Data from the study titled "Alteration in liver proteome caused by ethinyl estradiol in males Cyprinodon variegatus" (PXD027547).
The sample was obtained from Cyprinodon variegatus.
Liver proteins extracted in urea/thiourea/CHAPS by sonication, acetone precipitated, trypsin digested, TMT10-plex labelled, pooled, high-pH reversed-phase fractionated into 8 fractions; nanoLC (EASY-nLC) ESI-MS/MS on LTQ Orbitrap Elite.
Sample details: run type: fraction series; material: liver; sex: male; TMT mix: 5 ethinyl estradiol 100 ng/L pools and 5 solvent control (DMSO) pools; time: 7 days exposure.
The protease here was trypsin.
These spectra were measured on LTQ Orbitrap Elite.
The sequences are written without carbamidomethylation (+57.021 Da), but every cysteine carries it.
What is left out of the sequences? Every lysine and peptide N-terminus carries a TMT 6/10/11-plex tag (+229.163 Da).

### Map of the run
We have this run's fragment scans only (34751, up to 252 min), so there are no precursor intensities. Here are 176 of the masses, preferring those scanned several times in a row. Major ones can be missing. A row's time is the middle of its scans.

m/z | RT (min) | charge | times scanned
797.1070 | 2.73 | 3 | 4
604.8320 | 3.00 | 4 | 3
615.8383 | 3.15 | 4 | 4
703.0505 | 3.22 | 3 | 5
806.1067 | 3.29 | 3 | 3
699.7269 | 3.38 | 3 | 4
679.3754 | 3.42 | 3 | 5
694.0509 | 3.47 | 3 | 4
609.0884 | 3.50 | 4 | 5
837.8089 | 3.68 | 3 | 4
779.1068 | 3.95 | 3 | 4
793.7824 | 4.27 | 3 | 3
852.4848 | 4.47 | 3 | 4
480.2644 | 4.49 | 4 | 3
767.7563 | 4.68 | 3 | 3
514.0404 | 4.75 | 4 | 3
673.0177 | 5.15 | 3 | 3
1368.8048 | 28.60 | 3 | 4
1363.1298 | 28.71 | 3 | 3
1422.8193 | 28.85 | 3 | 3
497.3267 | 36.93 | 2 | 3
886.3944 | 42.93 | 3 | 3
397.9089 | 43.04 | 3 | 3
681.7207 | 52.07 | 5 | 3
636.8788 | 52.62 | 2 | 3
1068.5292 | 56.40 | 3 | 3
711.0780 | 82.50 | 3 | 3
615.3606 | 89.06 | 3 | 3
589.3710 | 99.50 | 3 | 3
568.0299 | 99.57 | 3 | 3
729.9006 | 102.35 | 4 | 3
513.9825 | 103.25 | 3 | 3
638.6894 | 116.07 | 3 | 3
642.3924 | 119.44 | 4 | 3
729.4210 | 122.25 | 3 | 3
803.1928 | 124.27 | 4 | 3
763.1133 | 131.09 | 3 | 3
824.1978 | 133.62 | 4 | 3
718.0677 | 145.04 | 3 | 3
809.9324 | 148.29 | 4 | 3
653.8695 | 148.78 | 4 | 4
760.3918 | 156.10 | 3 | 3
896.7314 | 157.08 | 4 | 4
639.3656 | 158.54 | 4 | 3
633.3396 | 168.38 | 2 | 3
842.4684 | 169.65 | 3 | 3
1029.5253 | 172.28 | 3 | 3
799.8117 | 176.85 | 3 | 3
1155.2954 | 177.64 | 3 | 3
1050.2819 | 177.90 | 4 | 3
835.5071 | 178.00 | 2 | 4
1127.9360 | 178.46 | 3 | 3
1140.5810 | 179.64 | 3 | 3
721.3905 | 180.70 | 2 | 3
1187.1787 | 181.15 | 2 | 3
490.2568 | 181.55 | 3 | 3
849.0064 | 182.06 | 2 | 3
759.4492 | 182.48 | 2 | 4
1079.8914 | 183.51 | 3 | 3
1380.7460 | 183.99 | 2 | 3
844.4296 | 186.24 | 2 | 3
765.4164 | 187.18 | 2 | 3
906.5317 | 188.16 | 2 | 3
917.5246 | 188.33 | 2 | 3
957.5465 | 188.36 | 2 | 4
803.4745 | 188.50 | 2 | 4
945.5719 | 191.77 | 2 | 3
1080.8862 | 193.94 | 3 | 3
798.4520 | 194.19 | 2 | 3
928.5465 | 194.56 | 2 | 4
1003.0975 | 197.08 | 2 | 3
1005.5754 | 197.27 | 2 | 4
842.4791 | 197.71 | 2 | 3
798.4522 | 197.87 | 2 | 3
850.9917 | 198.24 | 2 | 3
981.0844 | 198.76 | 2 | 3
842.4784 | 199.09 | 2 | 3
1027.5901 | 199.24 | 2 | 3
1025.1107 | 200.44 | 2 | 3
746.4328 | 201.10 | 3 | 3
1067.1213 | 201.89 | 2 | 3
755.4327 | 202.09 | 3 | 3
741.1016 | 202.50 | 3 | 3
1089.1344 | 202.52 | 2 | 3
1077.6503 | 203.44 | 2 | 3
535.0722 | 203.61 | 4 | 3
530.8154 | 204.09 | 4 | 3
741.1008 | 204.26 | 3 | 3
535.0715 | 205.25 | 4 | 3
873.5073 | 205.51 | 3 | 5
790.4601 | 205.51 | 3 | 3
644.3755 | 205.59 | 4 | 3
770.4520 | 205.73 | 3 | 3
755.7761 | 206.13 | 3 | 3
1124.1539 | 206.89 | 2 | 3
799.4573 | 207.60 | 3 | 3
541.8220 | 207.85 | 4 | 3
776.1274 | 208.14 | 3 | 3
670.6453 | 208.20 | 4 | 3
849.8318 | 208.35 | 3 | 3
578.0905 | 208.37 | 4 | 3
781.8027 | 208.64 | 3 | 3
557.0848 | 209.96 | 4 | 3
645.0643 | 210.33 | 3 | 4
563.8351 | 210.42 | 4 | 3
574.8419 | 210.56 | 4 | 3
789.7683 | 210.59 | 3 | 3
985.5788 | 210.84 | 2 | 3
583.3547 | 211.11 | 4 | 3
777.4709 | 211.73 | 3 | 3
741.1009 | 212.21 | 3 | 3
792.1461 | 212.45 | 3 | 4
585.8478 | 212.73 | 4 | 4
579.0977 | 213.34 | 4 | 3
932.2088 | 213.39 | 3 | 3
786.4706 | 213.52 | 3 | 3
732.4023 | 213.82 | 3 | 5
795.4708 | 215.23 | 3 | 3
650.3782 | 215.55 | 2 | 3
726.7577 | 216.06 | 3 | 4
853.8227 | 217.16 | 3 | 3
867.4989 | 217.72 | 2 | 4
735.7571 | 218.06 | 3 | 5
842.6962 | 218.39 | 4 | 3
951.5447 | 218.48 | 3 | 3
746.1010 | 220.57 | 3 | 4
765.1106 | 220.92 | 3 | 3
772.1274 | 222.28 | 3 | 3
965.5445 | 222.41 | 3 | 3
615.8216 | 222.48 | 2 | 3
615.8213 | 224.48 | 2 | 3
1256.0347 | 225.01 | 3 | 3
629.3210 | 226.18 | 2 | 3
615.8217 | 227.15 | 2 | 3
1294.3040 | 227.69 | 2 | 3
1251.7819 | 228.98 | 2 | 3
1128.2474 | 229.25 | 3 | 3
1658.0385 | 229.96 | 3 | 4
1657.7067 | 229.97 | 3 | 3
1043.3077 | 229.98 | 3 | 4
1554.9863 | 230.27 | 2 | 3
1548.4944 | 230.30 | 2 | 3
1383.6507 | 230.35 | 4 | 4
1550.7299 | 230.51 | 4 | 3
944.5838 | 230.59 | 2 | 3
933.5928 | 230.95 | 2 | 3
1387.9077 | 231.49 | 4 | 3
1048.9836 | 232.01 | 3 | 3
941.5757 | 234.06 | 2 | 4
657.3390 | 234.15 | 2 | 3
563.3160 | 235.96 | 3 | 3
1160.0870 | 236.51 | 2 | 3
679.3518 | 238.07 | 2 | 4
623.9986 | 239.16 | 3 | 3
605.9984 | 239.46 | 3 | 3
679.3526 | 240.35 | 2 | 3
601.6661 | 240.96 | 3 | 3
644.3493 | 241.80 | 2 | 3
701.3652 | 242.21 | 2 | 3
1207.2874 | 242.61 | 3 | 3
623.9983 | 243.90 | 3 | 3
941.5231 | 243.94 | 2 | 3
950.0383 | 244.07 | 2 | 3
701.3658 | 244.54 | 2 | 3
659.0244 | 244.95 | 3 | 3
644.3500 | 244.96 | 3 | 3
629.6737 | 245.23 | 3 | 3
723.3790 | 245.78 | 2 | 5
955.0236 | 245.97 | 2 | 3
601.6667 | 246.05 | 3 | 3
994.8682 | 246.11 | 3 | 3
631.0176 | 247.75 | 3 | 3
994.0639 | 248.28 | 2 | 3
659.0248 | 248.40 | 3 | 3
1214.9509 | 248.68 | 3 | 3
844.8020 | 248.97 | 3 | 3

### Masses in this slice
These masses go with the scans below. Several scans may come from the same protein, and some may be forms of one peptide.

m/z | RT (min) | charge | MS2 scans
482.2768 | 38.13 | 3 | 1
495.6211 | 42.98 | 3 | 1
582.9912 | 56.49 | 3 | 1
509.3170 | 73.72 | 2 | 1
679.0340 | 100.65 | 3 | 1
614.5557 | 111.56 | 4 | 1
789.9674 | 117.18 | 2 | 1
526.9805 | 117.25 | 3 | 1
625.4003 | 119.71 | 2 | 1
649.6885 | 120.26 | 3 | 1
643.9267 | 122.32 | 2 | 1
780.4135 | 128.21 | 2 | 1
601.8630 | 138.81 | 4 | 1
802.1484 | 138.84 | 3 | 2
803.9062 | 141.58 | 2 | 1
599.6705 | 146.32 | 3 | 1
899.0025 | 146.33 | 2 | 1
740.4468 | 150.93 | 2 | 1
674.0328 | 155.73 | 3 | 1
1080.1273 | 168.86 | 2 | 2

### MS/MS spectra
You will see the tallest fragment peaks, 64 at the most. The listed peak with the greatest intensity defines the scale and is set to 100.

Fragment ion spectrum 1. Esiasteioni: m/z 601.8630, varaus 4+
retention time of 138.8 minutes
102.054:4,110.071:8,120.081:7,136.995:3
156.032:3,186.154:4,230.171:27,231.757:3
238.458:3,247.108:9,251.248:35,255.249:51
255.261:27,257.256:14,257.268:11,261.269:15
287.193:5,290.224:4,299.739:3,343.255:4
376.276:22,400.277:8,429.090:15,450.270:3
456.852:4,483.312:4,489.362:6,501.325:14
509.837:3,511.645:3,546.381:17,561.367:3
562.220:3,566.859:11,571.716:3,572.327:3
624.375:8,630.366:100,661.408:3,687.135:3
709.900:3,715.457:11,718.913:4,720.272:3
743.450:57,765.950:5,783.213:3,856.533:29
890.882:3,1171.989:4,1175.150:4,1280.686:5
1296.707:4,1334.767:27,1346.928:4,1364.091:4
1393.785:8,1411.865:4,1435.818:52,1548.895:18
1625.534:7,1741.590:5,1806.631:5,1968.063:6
Assignments:
- 102.054: imm E
- 230.171: tag ion
- 287.193: b1
- 376.276: y1
- 400.277: b2
- 483.312: b3-H2O
- 489.362: y2
- 501.325: b3
- 509.837: y5++
- 546.381: y3
- 566.859: y6++
- 624.375: y7++
- 630.366: b4
- 661.408: y4
- 709.900: y9-NH3++
- 715.457: a5
- 743.450: b5
- 765.950: y10-H2O++
- 856.533: b6
- 1334.767: y8
- 1435.818: y9
- 1548.895: y10
Suggested sequence: GITELLLTSDNKDGLK (prob. 0.99)

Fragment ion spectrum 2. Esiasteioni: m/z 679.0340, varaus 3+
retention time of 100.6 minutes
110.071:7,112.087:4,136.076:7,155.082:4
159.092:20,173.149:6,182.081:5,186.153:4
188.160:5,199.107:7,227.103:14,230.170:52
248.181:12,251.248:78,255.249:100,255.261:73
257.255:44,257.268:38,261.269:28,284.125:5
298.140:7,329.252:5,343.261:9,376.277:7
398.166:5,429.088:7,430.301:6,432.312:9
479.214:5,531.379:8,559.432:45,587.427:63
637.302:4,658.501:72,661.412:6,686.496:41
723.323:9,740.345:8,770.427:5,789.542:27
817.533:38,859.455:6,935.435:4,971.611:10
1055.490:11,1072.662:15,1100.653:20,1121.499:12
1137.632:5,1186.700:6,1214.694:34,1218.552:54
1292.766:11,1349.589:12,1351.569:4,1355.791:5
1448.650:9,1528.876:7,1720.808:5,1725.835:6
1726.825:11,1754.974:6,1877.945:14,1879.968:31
Assignments:
- 112.087: imm R-NH3
- 136.076: imm Y
- 155.082: int. PG
- 159.092: imm W
- 182.081: y1
- 199.107: int. PE-CO
- 227.103: int. PE
- 230.170: tag ion
- 284.125: int. PGE
- 298.140: int. PEA
- 398.166: int. PGEN
- 479.214: y4
- 559.432: a1
- 587.427: b1
- 658.501: a2
- 686.496: b2
- 740.345: int. PGENWR
- 770.427: b9-NH3++
- 789.542: a3
- 817.533: b3
- 935.435: y7
- 971.611: b5
- 1072.662: a6
- 1100.653: b6
- 1121.499: y9
- 1186.700: a7
- 1214.694: b7
- 1218.552: y10
- 1349.589: y11
- 1448.650: y12
Suggested sequence: KVMPGENWRPEAY (prob. 0.99)

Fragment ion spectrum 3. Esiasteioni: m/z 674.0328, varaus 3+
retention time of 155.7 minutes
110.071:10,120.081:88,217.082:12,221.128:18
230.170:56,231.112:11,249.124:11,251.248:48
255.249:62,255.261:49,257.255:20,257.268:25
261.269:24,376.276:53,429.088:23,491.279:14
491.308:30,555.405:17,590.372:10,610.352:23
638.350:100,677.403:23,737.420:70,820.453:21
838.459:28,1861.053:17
Assignments:
- 120.081: imm F
- 217.082: int. TD
- 221.128: int. TF-CO
- 230.170: tag ion
- 231.112: int. TF-H2O
- 249.124: int. TF
- 376.276: y1
- 491.279: b3
- 491.308: y2
- 590.372: y3
- 610.352: a4
- 638.350: b4
- 677.403: y4
- 737.420: b5
- 820.453: b6-H2O
- 838.459: b6
Suggested sequence: GFGFVTFTDAASVDK (prob. 0.99)

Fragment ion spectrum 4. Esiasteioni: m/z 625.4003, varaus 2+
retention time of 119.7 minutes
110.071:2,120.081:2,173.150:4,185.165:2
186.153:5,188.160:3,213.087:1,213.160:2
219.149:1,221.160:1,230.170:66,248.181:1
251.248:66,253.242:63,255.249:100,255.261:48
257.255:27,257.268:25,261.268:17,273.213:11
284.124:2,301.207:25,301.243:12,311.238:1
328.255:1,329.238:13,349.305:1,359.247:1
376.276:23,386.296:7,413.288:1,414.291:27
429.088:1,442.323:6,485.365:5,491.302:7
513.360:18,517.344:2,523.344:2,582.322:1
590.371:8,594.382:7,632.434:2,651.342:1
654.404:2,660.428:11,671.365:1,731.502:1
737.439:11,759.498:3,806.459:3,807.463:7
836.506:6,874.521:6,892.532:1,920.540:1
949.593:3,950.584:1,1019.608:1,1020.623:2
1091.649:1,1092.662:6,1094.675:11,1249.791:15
Assignments:
- 120.081: imm F
- 230.170: tag ion
- 273.213: a1
- 301.207: b1
- 359.247: y1-NH3
- 376.276: y1
- 386.296: a2
- 414.291: b2
- 485.365: a3
- 491.302: y2
- 513.360: b3
- 590.371: y3
- 632.434: a4
- 660.428: b4
- 731.502: a5
- 737.439: y4
- 759.498: b5
- 836.506: y5
- 874.521: b6
- 949.593: y6
- 1249.791: precursor
Suggested sequence: ALVFVDK (prob. 0.99)

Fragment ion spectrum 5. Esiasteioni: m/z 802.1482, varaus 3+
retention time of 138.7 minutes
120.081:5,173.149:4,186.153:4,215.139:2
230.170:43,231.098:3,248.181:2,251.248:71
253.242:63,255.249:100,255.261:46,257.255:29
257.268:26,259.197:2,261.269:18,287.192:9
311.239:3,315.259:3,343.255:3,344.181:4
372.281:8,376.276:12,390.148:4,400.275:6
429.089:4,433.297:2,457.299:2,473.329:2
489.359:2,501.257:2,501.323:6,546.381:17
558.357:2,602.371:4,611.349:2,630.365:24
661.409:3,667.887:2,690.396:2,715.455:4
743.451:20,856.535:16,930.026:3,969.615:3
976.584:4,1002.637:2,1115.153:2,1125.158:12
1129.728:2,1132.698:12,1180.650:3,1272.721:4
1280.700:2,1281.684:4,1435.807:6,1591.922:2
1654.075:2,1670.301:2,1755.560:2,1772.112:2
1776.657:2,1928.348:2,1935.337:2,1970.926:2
Same neutral mass as scan 1, in a different charge state and at about the same time. Shared peaks include scan 1's b4, b5, b6, y1, y2, y3, y4 and y9.
Assignments:
- 230.170: tag ion
- 259.197: a1
- 287.192: b1
- 344.181: int. ITE
- 372.281: a2
- 376.276: y1
- 400.275: b2
- 473.329: a3
- 489.359: y2
- 501.323: b3
- 546.381: y3
- 602.371: a4
- 630.365: b4
- 661.409: y4
- 667.887: y8++
- 715.455: a5
- 743.451: b5
- 856.535: b6
- 930.026: b13++
- 969.615: b7
- 1132.698: y6
- 1272.721: b10
- 1435.807: y9
Suggested sequence: GITELLLTSDNKDGLK (prob. 0.99)

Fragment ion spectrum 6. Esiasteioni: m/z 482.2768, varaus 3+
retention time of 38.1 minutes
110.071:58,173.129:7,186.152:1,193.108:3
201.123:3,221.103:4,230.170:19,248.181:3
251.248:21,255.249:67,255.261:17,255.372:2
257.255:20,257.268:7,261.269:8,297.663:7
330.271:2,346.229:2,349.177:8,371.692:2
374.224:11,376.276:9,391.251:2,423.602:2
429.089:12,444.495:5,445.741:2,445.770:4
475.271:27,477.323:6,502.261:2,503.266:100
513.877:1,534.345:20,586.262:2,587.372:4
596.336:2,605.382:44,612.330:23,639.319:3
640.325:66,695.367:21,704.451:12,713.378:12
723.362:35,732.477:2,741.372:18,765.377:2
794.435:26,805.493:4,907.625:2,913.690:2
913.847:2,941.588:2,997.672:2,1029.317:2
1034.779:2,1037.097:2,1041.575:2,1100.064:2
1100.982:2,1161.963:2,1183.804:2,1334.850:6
Assignments:
- 110.071: imm H
- 173.129: int. TV-CO
- 201.123: int. TV
- 230.170: tag ion
- 346.229: a2
- 374.224: b2
- 376.276: y1
- 475.271: a3
- 477.323: y2
- 503.266: b3
- 534.345: y3
- 587.372: y4-H2O
- 605.382: y4
- 612.330: a4
- 640.325: b4
- 704.451: y5
- 713.378: a5
- 723.362: b5-H2O
- 741.372: b5
- 805.493: y6
Suggested sequence: GSEHTVAGTK (prob. 0.99)

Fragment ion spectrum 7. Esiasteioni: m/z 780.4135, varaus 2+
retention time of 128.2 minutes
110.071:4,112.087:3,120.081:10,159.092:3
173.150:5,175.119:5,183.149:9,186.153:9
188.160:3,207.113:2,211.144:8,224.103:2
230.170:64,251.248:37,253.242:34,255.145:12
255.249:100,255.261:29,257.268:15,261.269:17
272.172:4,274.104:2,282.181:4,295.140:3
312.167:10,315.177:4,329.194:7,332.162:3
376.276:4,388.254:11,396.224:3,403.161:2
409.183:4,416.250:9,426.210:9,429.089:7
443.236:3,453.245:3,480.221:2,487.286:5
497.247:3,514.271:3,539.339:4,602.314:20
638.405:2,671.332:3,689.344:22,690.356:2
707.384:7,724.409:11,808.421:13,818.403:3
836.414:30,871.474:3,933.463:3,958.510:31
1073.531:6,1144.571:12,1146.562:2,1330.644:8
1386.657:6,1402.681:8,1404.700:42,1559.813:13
Assignments:
- 112.087: imm R-NH3
- 120.081: imm F
- 159.092: imm W
- 175.119: y1
- 230.170: tag ion
- 255.145: y2-NH3
- 272.172: y2
- 274.104: int. ADS
- 282.181: int. PIA
- 312.167: y3-NH3
- 329.194: y3
- 332.162: int. SFP
- 388.254: a1
- 396.224: int. PIAN
- 416.250: b1
- 426.210: y4-NH3
- 443.236: y4
- 453.245: int. PIANG
- 487.286: b2
- 497.247: y5-NH3
- 514.271: y5
- 602.314: b3
- 671.332: b4-H2O
- 689.344: b4
- 707.384: y7-NH3
- 724.409: y7
- 808.421: a5
- 818.403: b5-H2O
- 836.414: b5
- 871.474: y8
- 933.463: b6
- 958.510: y9
- 1073.531: y10
- 1144.571: y11
- 1559.813: precursor
Suggested sequence: WADSFPIANGPR (prob. 0.99)

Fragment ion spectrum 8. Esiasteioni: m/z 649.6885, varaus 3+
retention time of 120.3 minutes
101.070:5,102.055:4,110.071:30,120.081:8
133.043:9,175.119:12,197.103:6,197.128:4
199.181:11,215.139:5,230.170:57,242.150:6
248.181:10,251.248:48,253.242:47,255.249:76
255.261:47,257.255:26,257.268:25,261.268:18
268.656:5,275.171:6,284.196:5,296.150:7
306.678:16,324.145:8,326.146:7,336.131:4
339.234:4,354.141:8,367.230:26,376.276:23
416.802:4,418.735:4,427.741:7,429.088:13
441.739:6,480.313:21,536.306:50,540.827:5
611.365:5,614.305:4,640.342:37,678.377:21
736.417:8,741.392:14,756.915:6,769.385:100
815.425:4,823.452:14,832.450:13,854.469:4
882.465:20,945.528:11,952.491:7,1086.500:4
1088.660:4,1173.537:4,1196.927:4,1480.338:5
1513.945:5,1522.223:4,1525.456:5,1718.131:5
Assignments:
- 102.055: imm E
- 110.071: imm H
- 133.043: imm C(cam)
- 230.170: tag ion
- 268.656: y2++
- 339.234: a1
- 367.230: b1
- 376.276: y1
- 441.739: b5++
- 480.313: b2
- 536.306: y2
- 640.342: b3
- 736.417: y4
- 741.392: a4
- 769.385: b4
- 823.452: y5
- 854.469: a5
- 882.465: b5
- 952.491: y6
Suggested sequence: HLCEILESSICK (prob. 0.99)

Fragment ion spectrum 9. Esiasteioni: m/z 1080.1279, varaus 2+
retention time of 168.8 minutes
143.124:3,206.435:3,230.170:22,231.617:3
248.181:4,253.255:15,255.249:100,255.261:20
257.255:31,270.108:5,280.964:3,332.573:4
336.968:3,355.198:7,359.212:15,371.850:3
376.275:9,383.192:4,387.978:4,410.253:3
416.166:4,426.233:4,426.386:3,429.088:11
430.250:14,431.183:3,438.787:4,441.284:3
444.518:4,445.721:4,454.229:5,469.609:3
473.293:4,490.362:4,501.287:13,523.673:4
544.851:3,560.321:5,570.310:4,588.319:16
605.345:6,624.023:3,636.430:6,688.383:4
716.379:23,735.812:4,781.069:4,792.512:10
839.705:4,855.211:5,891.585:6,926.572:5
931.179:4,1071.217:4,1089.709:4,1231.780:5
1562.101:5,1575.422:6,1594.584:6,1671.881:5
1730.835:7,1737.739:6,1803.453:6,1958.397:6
Assignments:
- 230.170: tag ion
- 270.108: int. PDG
- 359.212: b1
- 376.275: y1
- 383.192: int. PDGL
- 430.250: b2
- 454.229: int. PDGLA
- 473.293: a3
- 501.287: b3
- 560.321: a4
- 570.310: b4-H2O
- 588.319: b4
- 636.430: y3
- 688.383: a5
- 716.379: b5
- 792.512: y5
- 891.585: y6
Suggested sequence: EAASQPDGLAVVGVFLK (prob. 0.99)

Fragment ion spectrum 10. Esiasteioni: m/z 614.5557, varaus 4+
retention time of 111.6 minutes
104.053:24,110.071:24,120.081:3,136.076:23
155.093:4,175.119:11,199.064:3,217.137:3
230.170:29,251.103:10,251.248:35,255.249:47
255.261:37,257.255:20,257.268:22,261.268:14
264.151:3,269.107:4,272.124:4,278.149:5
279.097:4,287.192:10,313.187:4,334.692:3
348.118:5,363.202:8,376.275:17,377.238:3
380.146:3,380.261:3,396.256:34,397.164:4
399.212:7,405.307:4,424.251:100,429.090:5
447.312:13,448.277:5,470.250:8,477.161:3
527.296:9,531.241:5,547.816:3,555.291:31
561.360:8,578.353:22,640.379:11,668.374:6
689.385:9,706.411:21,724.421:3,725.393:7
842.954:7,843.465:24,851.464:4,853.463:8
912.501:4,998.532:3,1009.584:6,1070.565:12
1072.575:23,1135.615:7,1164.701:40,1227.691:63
Assignments:
- 104.053: imm M
- 110.071: imm H
- 136.076: imm Y
- 230.170: tag ion
- 251.103: int. YS
- 269.107: int. HM
- 272.124: int. GVD
- 278.149: b3++
- 279.097: int. DY
- 287.192: b1
- 334.692: b4++
- 363.202: b5++
- 376.275: y1
- 380.146: int. YSE
- 396.256: a2
- 397.164: int. MHQ
- 424.251: b2
- 447.312: y2
- 470.250: b7++
- 527.296: a3
- 555.291: b3
- 578.353: y3
- 640.379: a4
- 668.374: b4
- 689.385: y4-NH3
- 706.411: y4
- 725.393: b5
- 843.465: y5
Suggested sequence: GHMIGVDYSEYMHQMAK (prob. 0.99)

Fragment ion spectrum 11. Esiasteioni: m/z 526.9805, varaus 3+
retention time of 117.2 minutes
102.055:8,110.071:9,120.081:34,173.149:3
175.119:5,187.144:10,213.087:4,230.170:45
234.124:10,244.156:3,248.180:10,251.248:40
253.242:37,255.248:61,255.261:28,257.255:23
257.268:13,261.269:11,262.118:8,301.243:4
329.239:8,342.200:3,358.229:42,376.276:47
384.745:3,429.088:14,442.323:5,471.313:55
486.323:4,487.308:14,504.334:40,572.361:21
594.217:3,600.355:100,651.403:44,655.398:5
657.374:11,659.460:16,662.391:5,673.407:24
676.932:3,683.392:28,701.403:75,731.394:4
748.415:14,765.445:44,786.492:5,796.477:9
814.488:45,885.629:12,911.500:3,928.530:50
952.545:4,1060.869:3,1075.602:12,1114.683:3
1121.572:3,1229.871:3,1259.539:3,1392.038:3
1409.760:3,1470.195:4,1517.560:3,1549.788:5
Assignments:
- 102.055: imm E
- 120.081: imm F
- 230.170: tag ion
- 234.124: int. NF-CO
- 244.156: y2-NH3++
- 262.118: int. NF
- 358.229: b2
- 376.276: y1
- 471.313: b3
- 486.323: y2-H2O
- 487.308: y2-NH3
- 504.334: y2
- 572.361: a4
- 600.355: b4
- 651.403: y3
- 673.407: a5
- 683.392: b5-H2O
- 701.403: b5
- 748.415: y4-NH3
- 765.445: y4
- 786.492: a6
- 796.477: b6-H2O
- 814.488: b6
- 911.500: b7-NH3
- 928.530: b7
- 1075.602: b8
Suggested sequence: GALETINFQK (prob. 0.99)

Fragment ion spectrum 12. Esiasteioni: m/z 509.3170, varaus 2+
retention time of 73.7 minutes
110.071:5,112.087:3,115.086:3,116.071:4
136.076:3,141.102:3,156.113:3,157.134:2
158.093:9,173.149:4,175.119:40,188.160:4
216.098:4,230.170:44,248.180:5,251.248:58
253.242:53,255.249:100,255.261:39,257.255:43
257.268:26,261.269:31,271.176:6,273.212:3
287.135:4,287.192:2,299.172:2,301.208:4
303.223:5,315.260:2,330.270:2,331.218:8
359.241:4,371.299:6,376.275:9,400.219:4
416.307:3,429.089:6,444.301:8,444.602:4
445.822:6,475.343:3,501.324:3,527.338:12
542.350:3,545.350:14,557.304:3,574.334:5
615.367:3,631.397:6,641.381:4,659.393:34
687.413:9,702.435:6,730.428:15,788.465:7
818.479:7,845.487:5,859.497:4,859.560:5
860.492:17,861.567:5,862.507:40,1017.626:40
Assignments:
- 112.087: imm R-NH3
- 158.093: y1-NH3
- 175.119: y1
- 230.170: tag ion
- 271.176: y2-NH3
- 287.135: int. TNA
- 299.172: int. NAL
- 303.223: a1
- 331.218: b1
- 359.241: y3
- 400.219: int. LTNA
- 416.307: a2
- 444.301: b2
- 527.338: b3-H2O
- 545.350: b3
- 557.304: y5-NH3
- 574.334: y5
- 631.397: a4
- 641.381: b4-H2O
- 659.393: b4
- 687.413: y6
- 702.435: a5
- 730.428: b5
- 1017.626: precursor
Suggested sequence: TLTNALR (prob. 0.99)

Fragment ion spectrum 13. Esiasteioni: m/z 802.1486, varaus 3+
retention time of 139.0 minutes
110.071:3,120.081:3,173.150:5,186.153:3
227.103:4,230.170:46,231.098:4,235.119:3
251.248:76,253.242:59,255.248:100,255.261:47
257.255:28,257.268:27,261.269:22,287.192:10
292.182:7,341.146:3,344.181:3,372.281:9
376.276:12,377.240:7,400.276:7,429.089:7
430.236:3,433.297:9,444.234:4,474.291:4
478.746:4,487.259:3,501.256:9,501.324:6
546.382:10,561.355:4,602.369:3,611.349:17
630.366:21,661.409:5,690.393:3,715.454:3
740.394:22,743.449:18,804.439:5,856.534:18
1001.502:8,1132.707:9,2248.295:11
The same neutral mass as scan 1, at another charge and at about the same time. Shared peaks include that scan's b2, b3, b4, b5, b6, y1, y3 and y4.
Assignments:
- 230.170: tag ion
- 287.192: b1
- 372.281: a2
- 376.276: y1
- 400.276: b2
- 501.324: b3
- 546.382: y3
- 602.369: a4
- 630.366: b4
- 661.409: y4
- 715.454: a5
- 743.449: b5
- 856.534: b6
- 1132.707: y6
Suggested sequence: GITELLLTSDNKDGLK (prob. 0.98)
Probable second peptide in the scan: FPHEFNPENFLNEQGK (3+, m/z 802.42): y2 433.297, b2 474.291, y3 561.355, b3 611.349, b4 740.394, y5 804.439, b6 1001.502

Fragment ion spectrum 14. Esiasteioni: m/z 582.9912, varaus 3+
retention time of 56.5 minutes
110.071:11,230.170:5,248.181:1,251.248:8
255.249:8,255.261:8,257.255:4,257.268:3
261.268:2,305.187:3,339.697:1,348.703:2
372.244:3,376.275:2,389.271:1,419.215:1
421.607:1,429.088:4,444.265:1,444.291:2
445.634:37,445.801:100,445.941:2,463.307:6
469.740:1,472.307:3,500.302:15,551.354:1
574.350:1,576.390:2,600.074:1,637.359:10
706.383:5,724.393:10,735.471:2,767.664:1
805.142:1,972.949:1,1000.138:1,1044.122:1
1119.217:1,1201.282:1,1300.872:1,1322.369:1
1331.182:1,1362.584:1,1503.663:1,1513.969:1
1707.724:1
Assignments:
- 110.071: imm H
- 230.170: tag ion
- 372.244: b2
- 376.275: y1
- 419.215: b6-H2O++
- 463.307: y2
- 469.740: b7-H2O++
- 472.307: a3
- 500.302: b3
- 576.390: y3
- 637.359: b4
- 706.383: b5-H2O
- 724.393: b5
Suggested sequence: AAQHSMTGSAISK (prob. 0.99)

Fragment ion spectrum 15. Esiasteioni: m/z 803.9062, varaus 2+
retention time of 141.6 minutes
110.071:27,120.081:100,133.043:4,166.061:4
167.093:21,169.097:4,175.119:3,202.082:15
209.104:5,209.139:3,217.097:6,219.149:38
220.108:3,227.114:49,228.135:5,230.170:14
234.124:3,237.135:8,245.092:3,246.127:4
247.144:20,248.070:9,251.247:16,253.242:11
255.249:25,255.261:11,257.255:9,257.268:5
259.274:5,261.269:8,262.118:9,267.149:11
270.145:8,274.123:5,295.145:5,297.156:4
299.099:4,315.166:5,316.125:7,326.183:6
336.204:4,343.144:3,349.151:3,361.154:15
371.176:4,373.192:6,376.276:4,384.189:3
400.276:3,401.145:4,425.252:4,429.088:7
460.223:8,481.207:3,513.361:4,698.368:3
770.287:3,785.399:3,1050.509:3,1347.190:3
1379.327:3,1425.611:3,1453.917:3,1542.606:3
Assignments: no ion series assigned
Suggested sequence: unidentified

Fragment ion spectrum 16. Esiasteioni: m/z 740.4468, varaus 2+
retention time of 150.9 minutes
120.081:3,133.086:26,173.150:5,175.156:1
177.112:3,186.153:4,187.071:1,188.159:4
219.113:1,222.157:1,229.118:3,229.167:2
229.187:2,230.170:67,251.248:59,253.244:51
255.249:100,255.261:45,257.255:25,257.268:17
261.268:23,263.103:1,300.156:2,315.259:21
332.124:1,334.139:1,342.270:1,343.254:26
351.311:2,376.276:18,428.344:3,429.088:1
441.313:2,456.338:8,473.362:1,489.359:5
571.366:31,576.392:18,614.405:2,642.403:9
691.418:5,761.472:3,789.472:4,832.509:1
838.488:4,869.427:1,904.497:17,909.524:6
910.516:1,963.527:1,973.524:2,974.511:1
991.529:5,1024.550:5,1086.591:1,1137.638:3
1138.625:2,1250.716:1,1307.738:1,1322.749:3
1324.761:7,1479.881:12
Assignments:
- 120.081: imm F
- 230.170: tag ion
- 300.156: int. IDA
- 315.259: a1
- 334.139: int. DAF
- 343.254: b1
- 376.276: y1
- 428.344: a2
- 456.338: b2
- 489.359: y2
- 571.366: b3
- 576.392: y3
- 614.405: a4
- 642.403: b4
- 691.418: y4
- 761.472: a5
- 789.472: b5
- 838.488: y5
- 904.497: b6
- 909.524: y6
- 973.524: b7-H2O
- 991.529: b7
- 1024.550: y7
- 1137.638: y8
- 1479.881: precursor
Suggested sequence: LIDAFDSIK (prob. 0.99)

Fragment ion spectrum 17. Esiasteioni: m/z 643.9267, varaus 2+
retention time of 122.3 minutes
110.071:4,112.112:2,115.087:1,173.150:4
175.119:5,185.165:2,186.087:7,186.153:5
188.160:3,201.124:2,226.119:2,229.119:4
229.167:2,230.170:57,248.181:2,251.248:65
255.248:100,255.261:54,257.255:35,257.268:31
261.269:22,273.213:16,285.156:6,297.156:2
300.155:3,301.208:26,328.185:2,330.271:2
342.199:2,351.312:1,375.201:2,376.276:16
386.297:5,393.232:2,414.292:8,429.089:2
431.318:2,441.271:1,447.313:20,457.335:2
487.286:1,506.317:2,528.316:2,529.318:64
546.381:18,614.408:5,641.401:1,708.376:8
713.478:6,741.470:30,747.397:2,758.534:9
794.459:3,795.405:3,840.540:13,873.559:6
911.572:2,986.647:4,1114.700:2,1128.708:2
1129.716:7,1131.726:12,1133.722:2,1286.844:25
Assignments:
- 230.170: tag ion
- 273.213: a1
- 301.208: b1
- 328.185: int. DLV
- 376.276: y1
- 386.297: a2
- 414.292: b2
- 441.271: int. LDLV
- 447.313: y2
- 529.318: b3
- 546.381: y3
- 713.478: a5
- 741.470: b5
- 758.534: y5
- 840.540: b6
- 873.559: y6
- 911.572: b7
- 986.647: y7
- 1286.844: precursor
Suggested sequence: ALDLVVAK (prob. 0.99)

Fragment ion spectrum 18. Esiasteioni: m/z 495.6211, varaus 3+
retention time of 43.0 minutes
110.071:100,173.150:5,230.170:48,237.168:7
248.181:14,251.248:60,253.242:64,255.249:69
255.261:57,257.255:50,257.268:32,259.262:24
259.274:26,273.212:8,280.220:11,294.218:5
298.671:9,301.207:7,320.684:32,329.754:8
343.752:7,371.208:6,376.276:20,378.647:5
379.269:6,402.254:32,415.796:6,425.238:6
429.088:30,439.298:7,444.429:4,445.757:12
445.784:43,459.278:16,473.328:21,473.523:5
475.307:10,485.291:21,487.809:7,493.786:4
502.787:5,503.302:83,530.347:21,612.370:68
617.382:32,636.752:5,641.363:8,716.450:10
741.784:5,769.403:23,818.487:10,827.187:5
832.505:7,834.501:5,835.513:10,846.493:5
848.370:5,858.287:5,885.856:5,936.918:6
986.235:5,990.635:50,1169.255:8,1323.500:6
Assignments:
- 110.071: imm H
- 230.170: tag ion
- 237.168: y2++
- 273.212: a1
- 301.207: b1
- 320.684: b4++
- 376.276: y1
- 402.254: b2
- 473.328: y2
- 475.307: a3
- 485.291: b3-H2O
- 503.302: b3
- 530.347: y3
- 617.382: y4
- 716.450: y5
- 769.403: b5
Suggested sequence: ATTHEVSGPK (prob. 0.99)

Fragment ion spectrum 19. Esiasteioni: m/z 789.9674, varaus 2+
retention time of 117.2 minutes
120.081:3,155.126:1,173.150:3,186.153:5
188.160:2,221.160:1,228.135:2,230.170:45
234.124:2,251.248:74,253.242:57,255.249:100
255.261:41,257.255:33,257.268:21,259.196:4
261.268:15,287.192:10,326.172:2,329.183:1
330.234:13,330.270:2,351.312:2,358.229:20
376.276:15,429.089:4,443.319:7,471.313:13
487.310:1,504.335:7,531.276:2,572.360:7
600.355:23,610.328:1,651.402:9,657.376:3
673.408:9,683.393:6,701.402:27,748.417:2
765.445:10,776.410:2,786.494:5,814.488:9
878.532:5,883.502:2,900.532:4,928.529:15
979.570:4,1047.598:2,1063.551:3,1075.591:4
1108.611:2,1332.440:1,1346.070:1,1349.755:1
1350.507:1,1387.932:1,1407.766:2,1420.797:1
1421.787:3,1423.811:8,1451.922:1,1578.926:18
The same neutral mass as scan 11, in a different charge state and at about the same time. Recurring here: that scan's b5, b6, b7, b8, y1, y2, y3 and y4.
Assignments:
- 120.081: imm F
- 230.170: tag ion
- 259.196: a1
- 287.192: b1
- 329.183: int. TIN
- 330.234: a2
- 358.229: b2
- 376.276: y1
- 443.319: a3
- 471.313: b3
- 487.310: y2-NH3
- 504.335: y2
- 572.360: a4
- 600.355: b4
- 651.402: y3
- 673.408: a5
- 683.393: b5-H2O
- 701.402: b5
- 748.417: y4-NH3
- 765.445: y4
- 786.494: a6
- 814.488: b6
- 878.532: y5
- 900.532: a7
- 928.529: b7
- 979.570: y6
- 1047.598: a8
- 1075.591: b8
- 1108.611: y7
- 1578.926: precursor
Suggested sequence: GALETINFQK (prob. 0.99)

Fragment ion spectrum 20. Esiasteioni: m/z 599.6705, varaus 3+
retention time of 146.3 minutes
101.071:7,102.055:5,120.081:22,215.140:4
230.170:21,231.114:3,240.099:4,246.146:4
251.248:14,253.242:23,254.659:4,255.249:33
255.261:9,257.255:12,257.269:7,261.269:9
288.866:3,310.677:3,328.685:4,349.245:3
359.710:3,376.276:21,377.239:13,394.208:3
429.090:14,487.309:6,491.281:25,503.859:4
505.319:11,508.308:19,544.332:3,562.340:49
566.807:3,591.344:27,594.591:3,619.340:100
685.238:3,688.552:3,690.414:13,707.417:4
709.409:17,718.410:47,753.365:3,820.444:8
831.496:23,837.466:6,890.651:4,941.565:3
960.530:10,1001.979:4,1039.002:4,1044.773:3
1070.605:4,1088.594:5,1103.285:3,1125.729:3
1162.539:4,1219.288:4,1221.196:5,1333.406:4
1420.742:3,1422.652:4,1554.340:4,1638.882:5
Assignments:
- 101.071: imm Q
- 102.055: imm E
- 120.081: imm F
- 230.170: tag ion
- 349.245: a1
- 376.276: y1
- 377.239: b1
- 487.309: y2-H2O
- 491.281: b2
- 505.319: y2
- 544.332: y3-H2O
- 562.340: y3
- 591.344: a3
- 619.340: b3
- 690.414: a4
- 709.409: y4
- 718.410: b4
- 820.444: y5-NH3
- 831.496: b5
- 837.466: y5
- 960.530: b6
- 1088.594: b7
Suggested sequence: FNQVLEQFGEK (prob. 0.99)

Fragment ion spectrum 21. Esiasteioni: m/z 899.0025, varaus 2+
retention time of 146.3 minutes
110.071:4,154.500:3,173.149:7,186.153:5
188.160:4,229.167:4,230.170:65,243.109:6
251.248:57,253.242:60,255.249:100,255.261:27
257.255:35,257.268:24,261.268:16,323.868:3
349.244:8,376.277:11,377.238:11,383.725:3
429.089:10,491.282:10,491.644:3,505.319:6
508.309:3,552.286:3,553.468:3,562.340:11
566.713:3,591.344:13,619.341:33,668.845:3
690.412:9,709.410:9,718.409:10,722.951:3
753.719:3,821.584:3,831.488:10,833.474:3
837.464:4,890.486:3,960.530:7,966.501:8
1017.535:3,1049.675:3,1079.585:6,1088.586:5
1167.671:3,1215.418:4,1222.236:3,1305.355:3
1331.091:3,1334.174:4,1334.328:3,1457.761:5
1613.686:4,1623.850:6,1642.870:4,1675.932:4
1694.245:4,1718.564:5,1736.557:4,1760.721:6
Same neutral mass as scan 20, at another charge and at about the same time. Shared peaks include that scan's b5, b6, b7, y1, y2, y3, y4 and y5.
Assignments:
- 230.170: tag ion
- 349.244: a1
- 376.277: y1
- 377.238: b1
- 491.282: b2
- 505.319: y2
- 562.340: y3
- 591.344: a3
- 619.341: b3
- 690.412: a4
- 709.410: y4
- 718.409: b4
- 831.488: b5
- 837.464: y5
- 890.486: precursor-NH3++
- 960.530: b6
- 966.501: y6
- 1079.585: y7
- 1088.586: b7
Suggested sequence: FNQVLEQFGEK (prob. 0.99)

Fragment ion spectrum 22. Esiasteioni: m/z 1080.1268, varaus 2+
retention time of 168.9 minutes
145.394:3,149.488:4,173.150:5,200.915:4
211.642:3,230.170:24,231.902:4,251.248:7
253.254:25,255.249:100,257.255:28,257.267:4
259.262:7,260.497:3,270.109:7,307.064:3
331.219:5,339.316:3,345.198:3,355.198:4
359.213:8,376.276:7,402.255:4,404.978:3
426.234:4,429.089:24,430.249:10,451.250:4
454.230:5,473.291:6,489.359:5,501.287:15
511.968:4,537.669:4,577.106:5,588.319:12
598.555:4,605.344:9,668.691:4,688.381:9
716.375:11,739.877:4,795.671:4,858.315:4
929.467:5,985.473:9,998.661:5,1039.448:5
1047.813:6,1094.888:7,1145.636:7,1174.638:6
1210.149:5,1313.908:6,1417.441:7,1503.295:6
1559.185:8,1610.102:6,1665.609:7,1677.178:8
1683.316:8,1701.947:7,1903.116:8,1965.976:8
Same precursor as scan 9 and at about the same time. Shared peaks include that scan's b1, b2, b3, b4, b5 and y1.
Assignments:
- 230.170: tag ion
- 331.219: a1
- 359.213: b1
- 376.276: y1
- 402.255: a2
- 430.249: b2
- 473.291: a3
- 489.359: y2
- 501.287: b3
- 588.319: b4
- 688.381: a5
- 716.375: b5
- 985.473: b8
Suggested sequence: EAASQPDGLAVVGVFLK (prob. 0.99)

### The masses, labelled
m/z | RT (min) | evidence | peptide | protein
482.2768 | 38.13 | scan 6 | GSEHTVAGTK | Carbonic anhydrase (A0A3Q2G2H2)
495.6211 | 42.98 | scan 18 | ATTHEVSGPK | ENTH domain-containing protein (A0A3Q2D4V4)
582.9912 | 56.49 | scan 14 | AAQHSMTGSAISK | ENTH domain-containing protein (A0A3Q2D4V4)
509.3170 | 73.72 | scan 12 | TLTNALR | 26S proteasome non-ATPase regulatory subunit 3 (A0A3Q2G0T1)
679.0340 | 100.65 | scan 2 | KVMPGENWRPEAY | Zgc:194242 (A0A3Q2FXE4)
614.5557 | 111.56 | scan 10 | GHMIGVDYSEYMHQMAK | Zgc:194242 (A0A3Q2FXE4)
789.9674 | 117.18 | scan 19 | GALETINFQK | Beta-galactosidase (A0A3Q2DDQ5)
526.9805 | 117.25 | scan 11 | GALETINFQK | Beta-galactosidase (A0A3Q2DDQ5)
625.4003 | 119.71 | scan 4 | ALVFVDK | Beta-galactosidase (A0A3Q2DDQ5)
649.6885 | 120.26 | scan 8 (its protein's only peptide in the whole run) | HLCEILESSICK | NACHT domain-containing protein (A0A3Q2CE53) (rests on one peptide)
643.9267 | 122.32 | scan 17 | ALDLVVAK | 26S proteasome non-ATPase regulatory subunit 3 (A0A3Q2G0T1)
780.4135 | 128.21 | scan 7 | WADSFPIANGPR | Carbonic anhydrase (A0A3Q2G2H2)
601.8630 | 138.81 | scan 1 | GITELLLTSDNKDGLK | Beta-galactosidase (A0A3Q2DDQ5)
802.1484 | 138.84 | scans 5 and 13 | GITELLLTSDNKDGLK | Beta-galactosidase (A0A3Q2DDQ5)
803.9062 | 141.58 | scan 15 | no label | -
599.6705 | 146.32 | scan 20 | FNQVLEQFGEK | 26S proteasome non-ATPase regulatory subunit 3 (A0A3Q2G0T1)
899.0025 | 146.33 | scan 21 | FNQVLEQFGEK | 26S proteasome non-ATPase regulatory subunit 3 (A0A3Q2G0T1)
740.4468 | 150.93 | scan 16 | LIDAFDSIK | Carbonic anhydrase (A0A3Q2G2H2)
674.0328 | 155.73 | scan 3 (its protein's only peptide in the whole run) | GFGFVTFTDAASVDK | RNA-binding protein Musashi homolog 2 (A0A3Q2D790) (rests on one peptide)
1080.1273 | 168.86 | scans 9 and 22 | EAASQPDGLAVVGVFLK | Carbonic anhydrase (A0A3Q2G2H2)

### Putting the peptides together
- Scans 1, 4, 5, 11, 13 and 19: 3 peptides of Beta-galactosidase (A0A3Q2DDQ5). These scans cover residues 225-240, 246-255 and 455-461 of its 642 residues.
- Scans 2 and 10: 2 peptides of Zgc:194242 (A0A3Q2FXE4). These scans cover residues 72-88 and 165-177 of its 214 residues.
- Scans 6, 7, 9, 16 and 22: 4 peptides of Carbonic anhydrase (A0A3Q2G2H2). These scans cover residues 16-27, 104-113, 132-148 and 159-167 of its 260 residues.
- Scans 12, 17, 20 and 21: 3 peptides of 26S proteasome non-ATPase regulatory subunit 3 (A0A3Q2G0T1). These scans cover residues 192-199, 298-304 and 365-375 of its 524 residues.
- Scans 14 and 18: 2 peptides of ENTH domain-containing protein (A0A3Q2D4V4). These scans cover residues 12-24 and 29-38 of its 129 residues.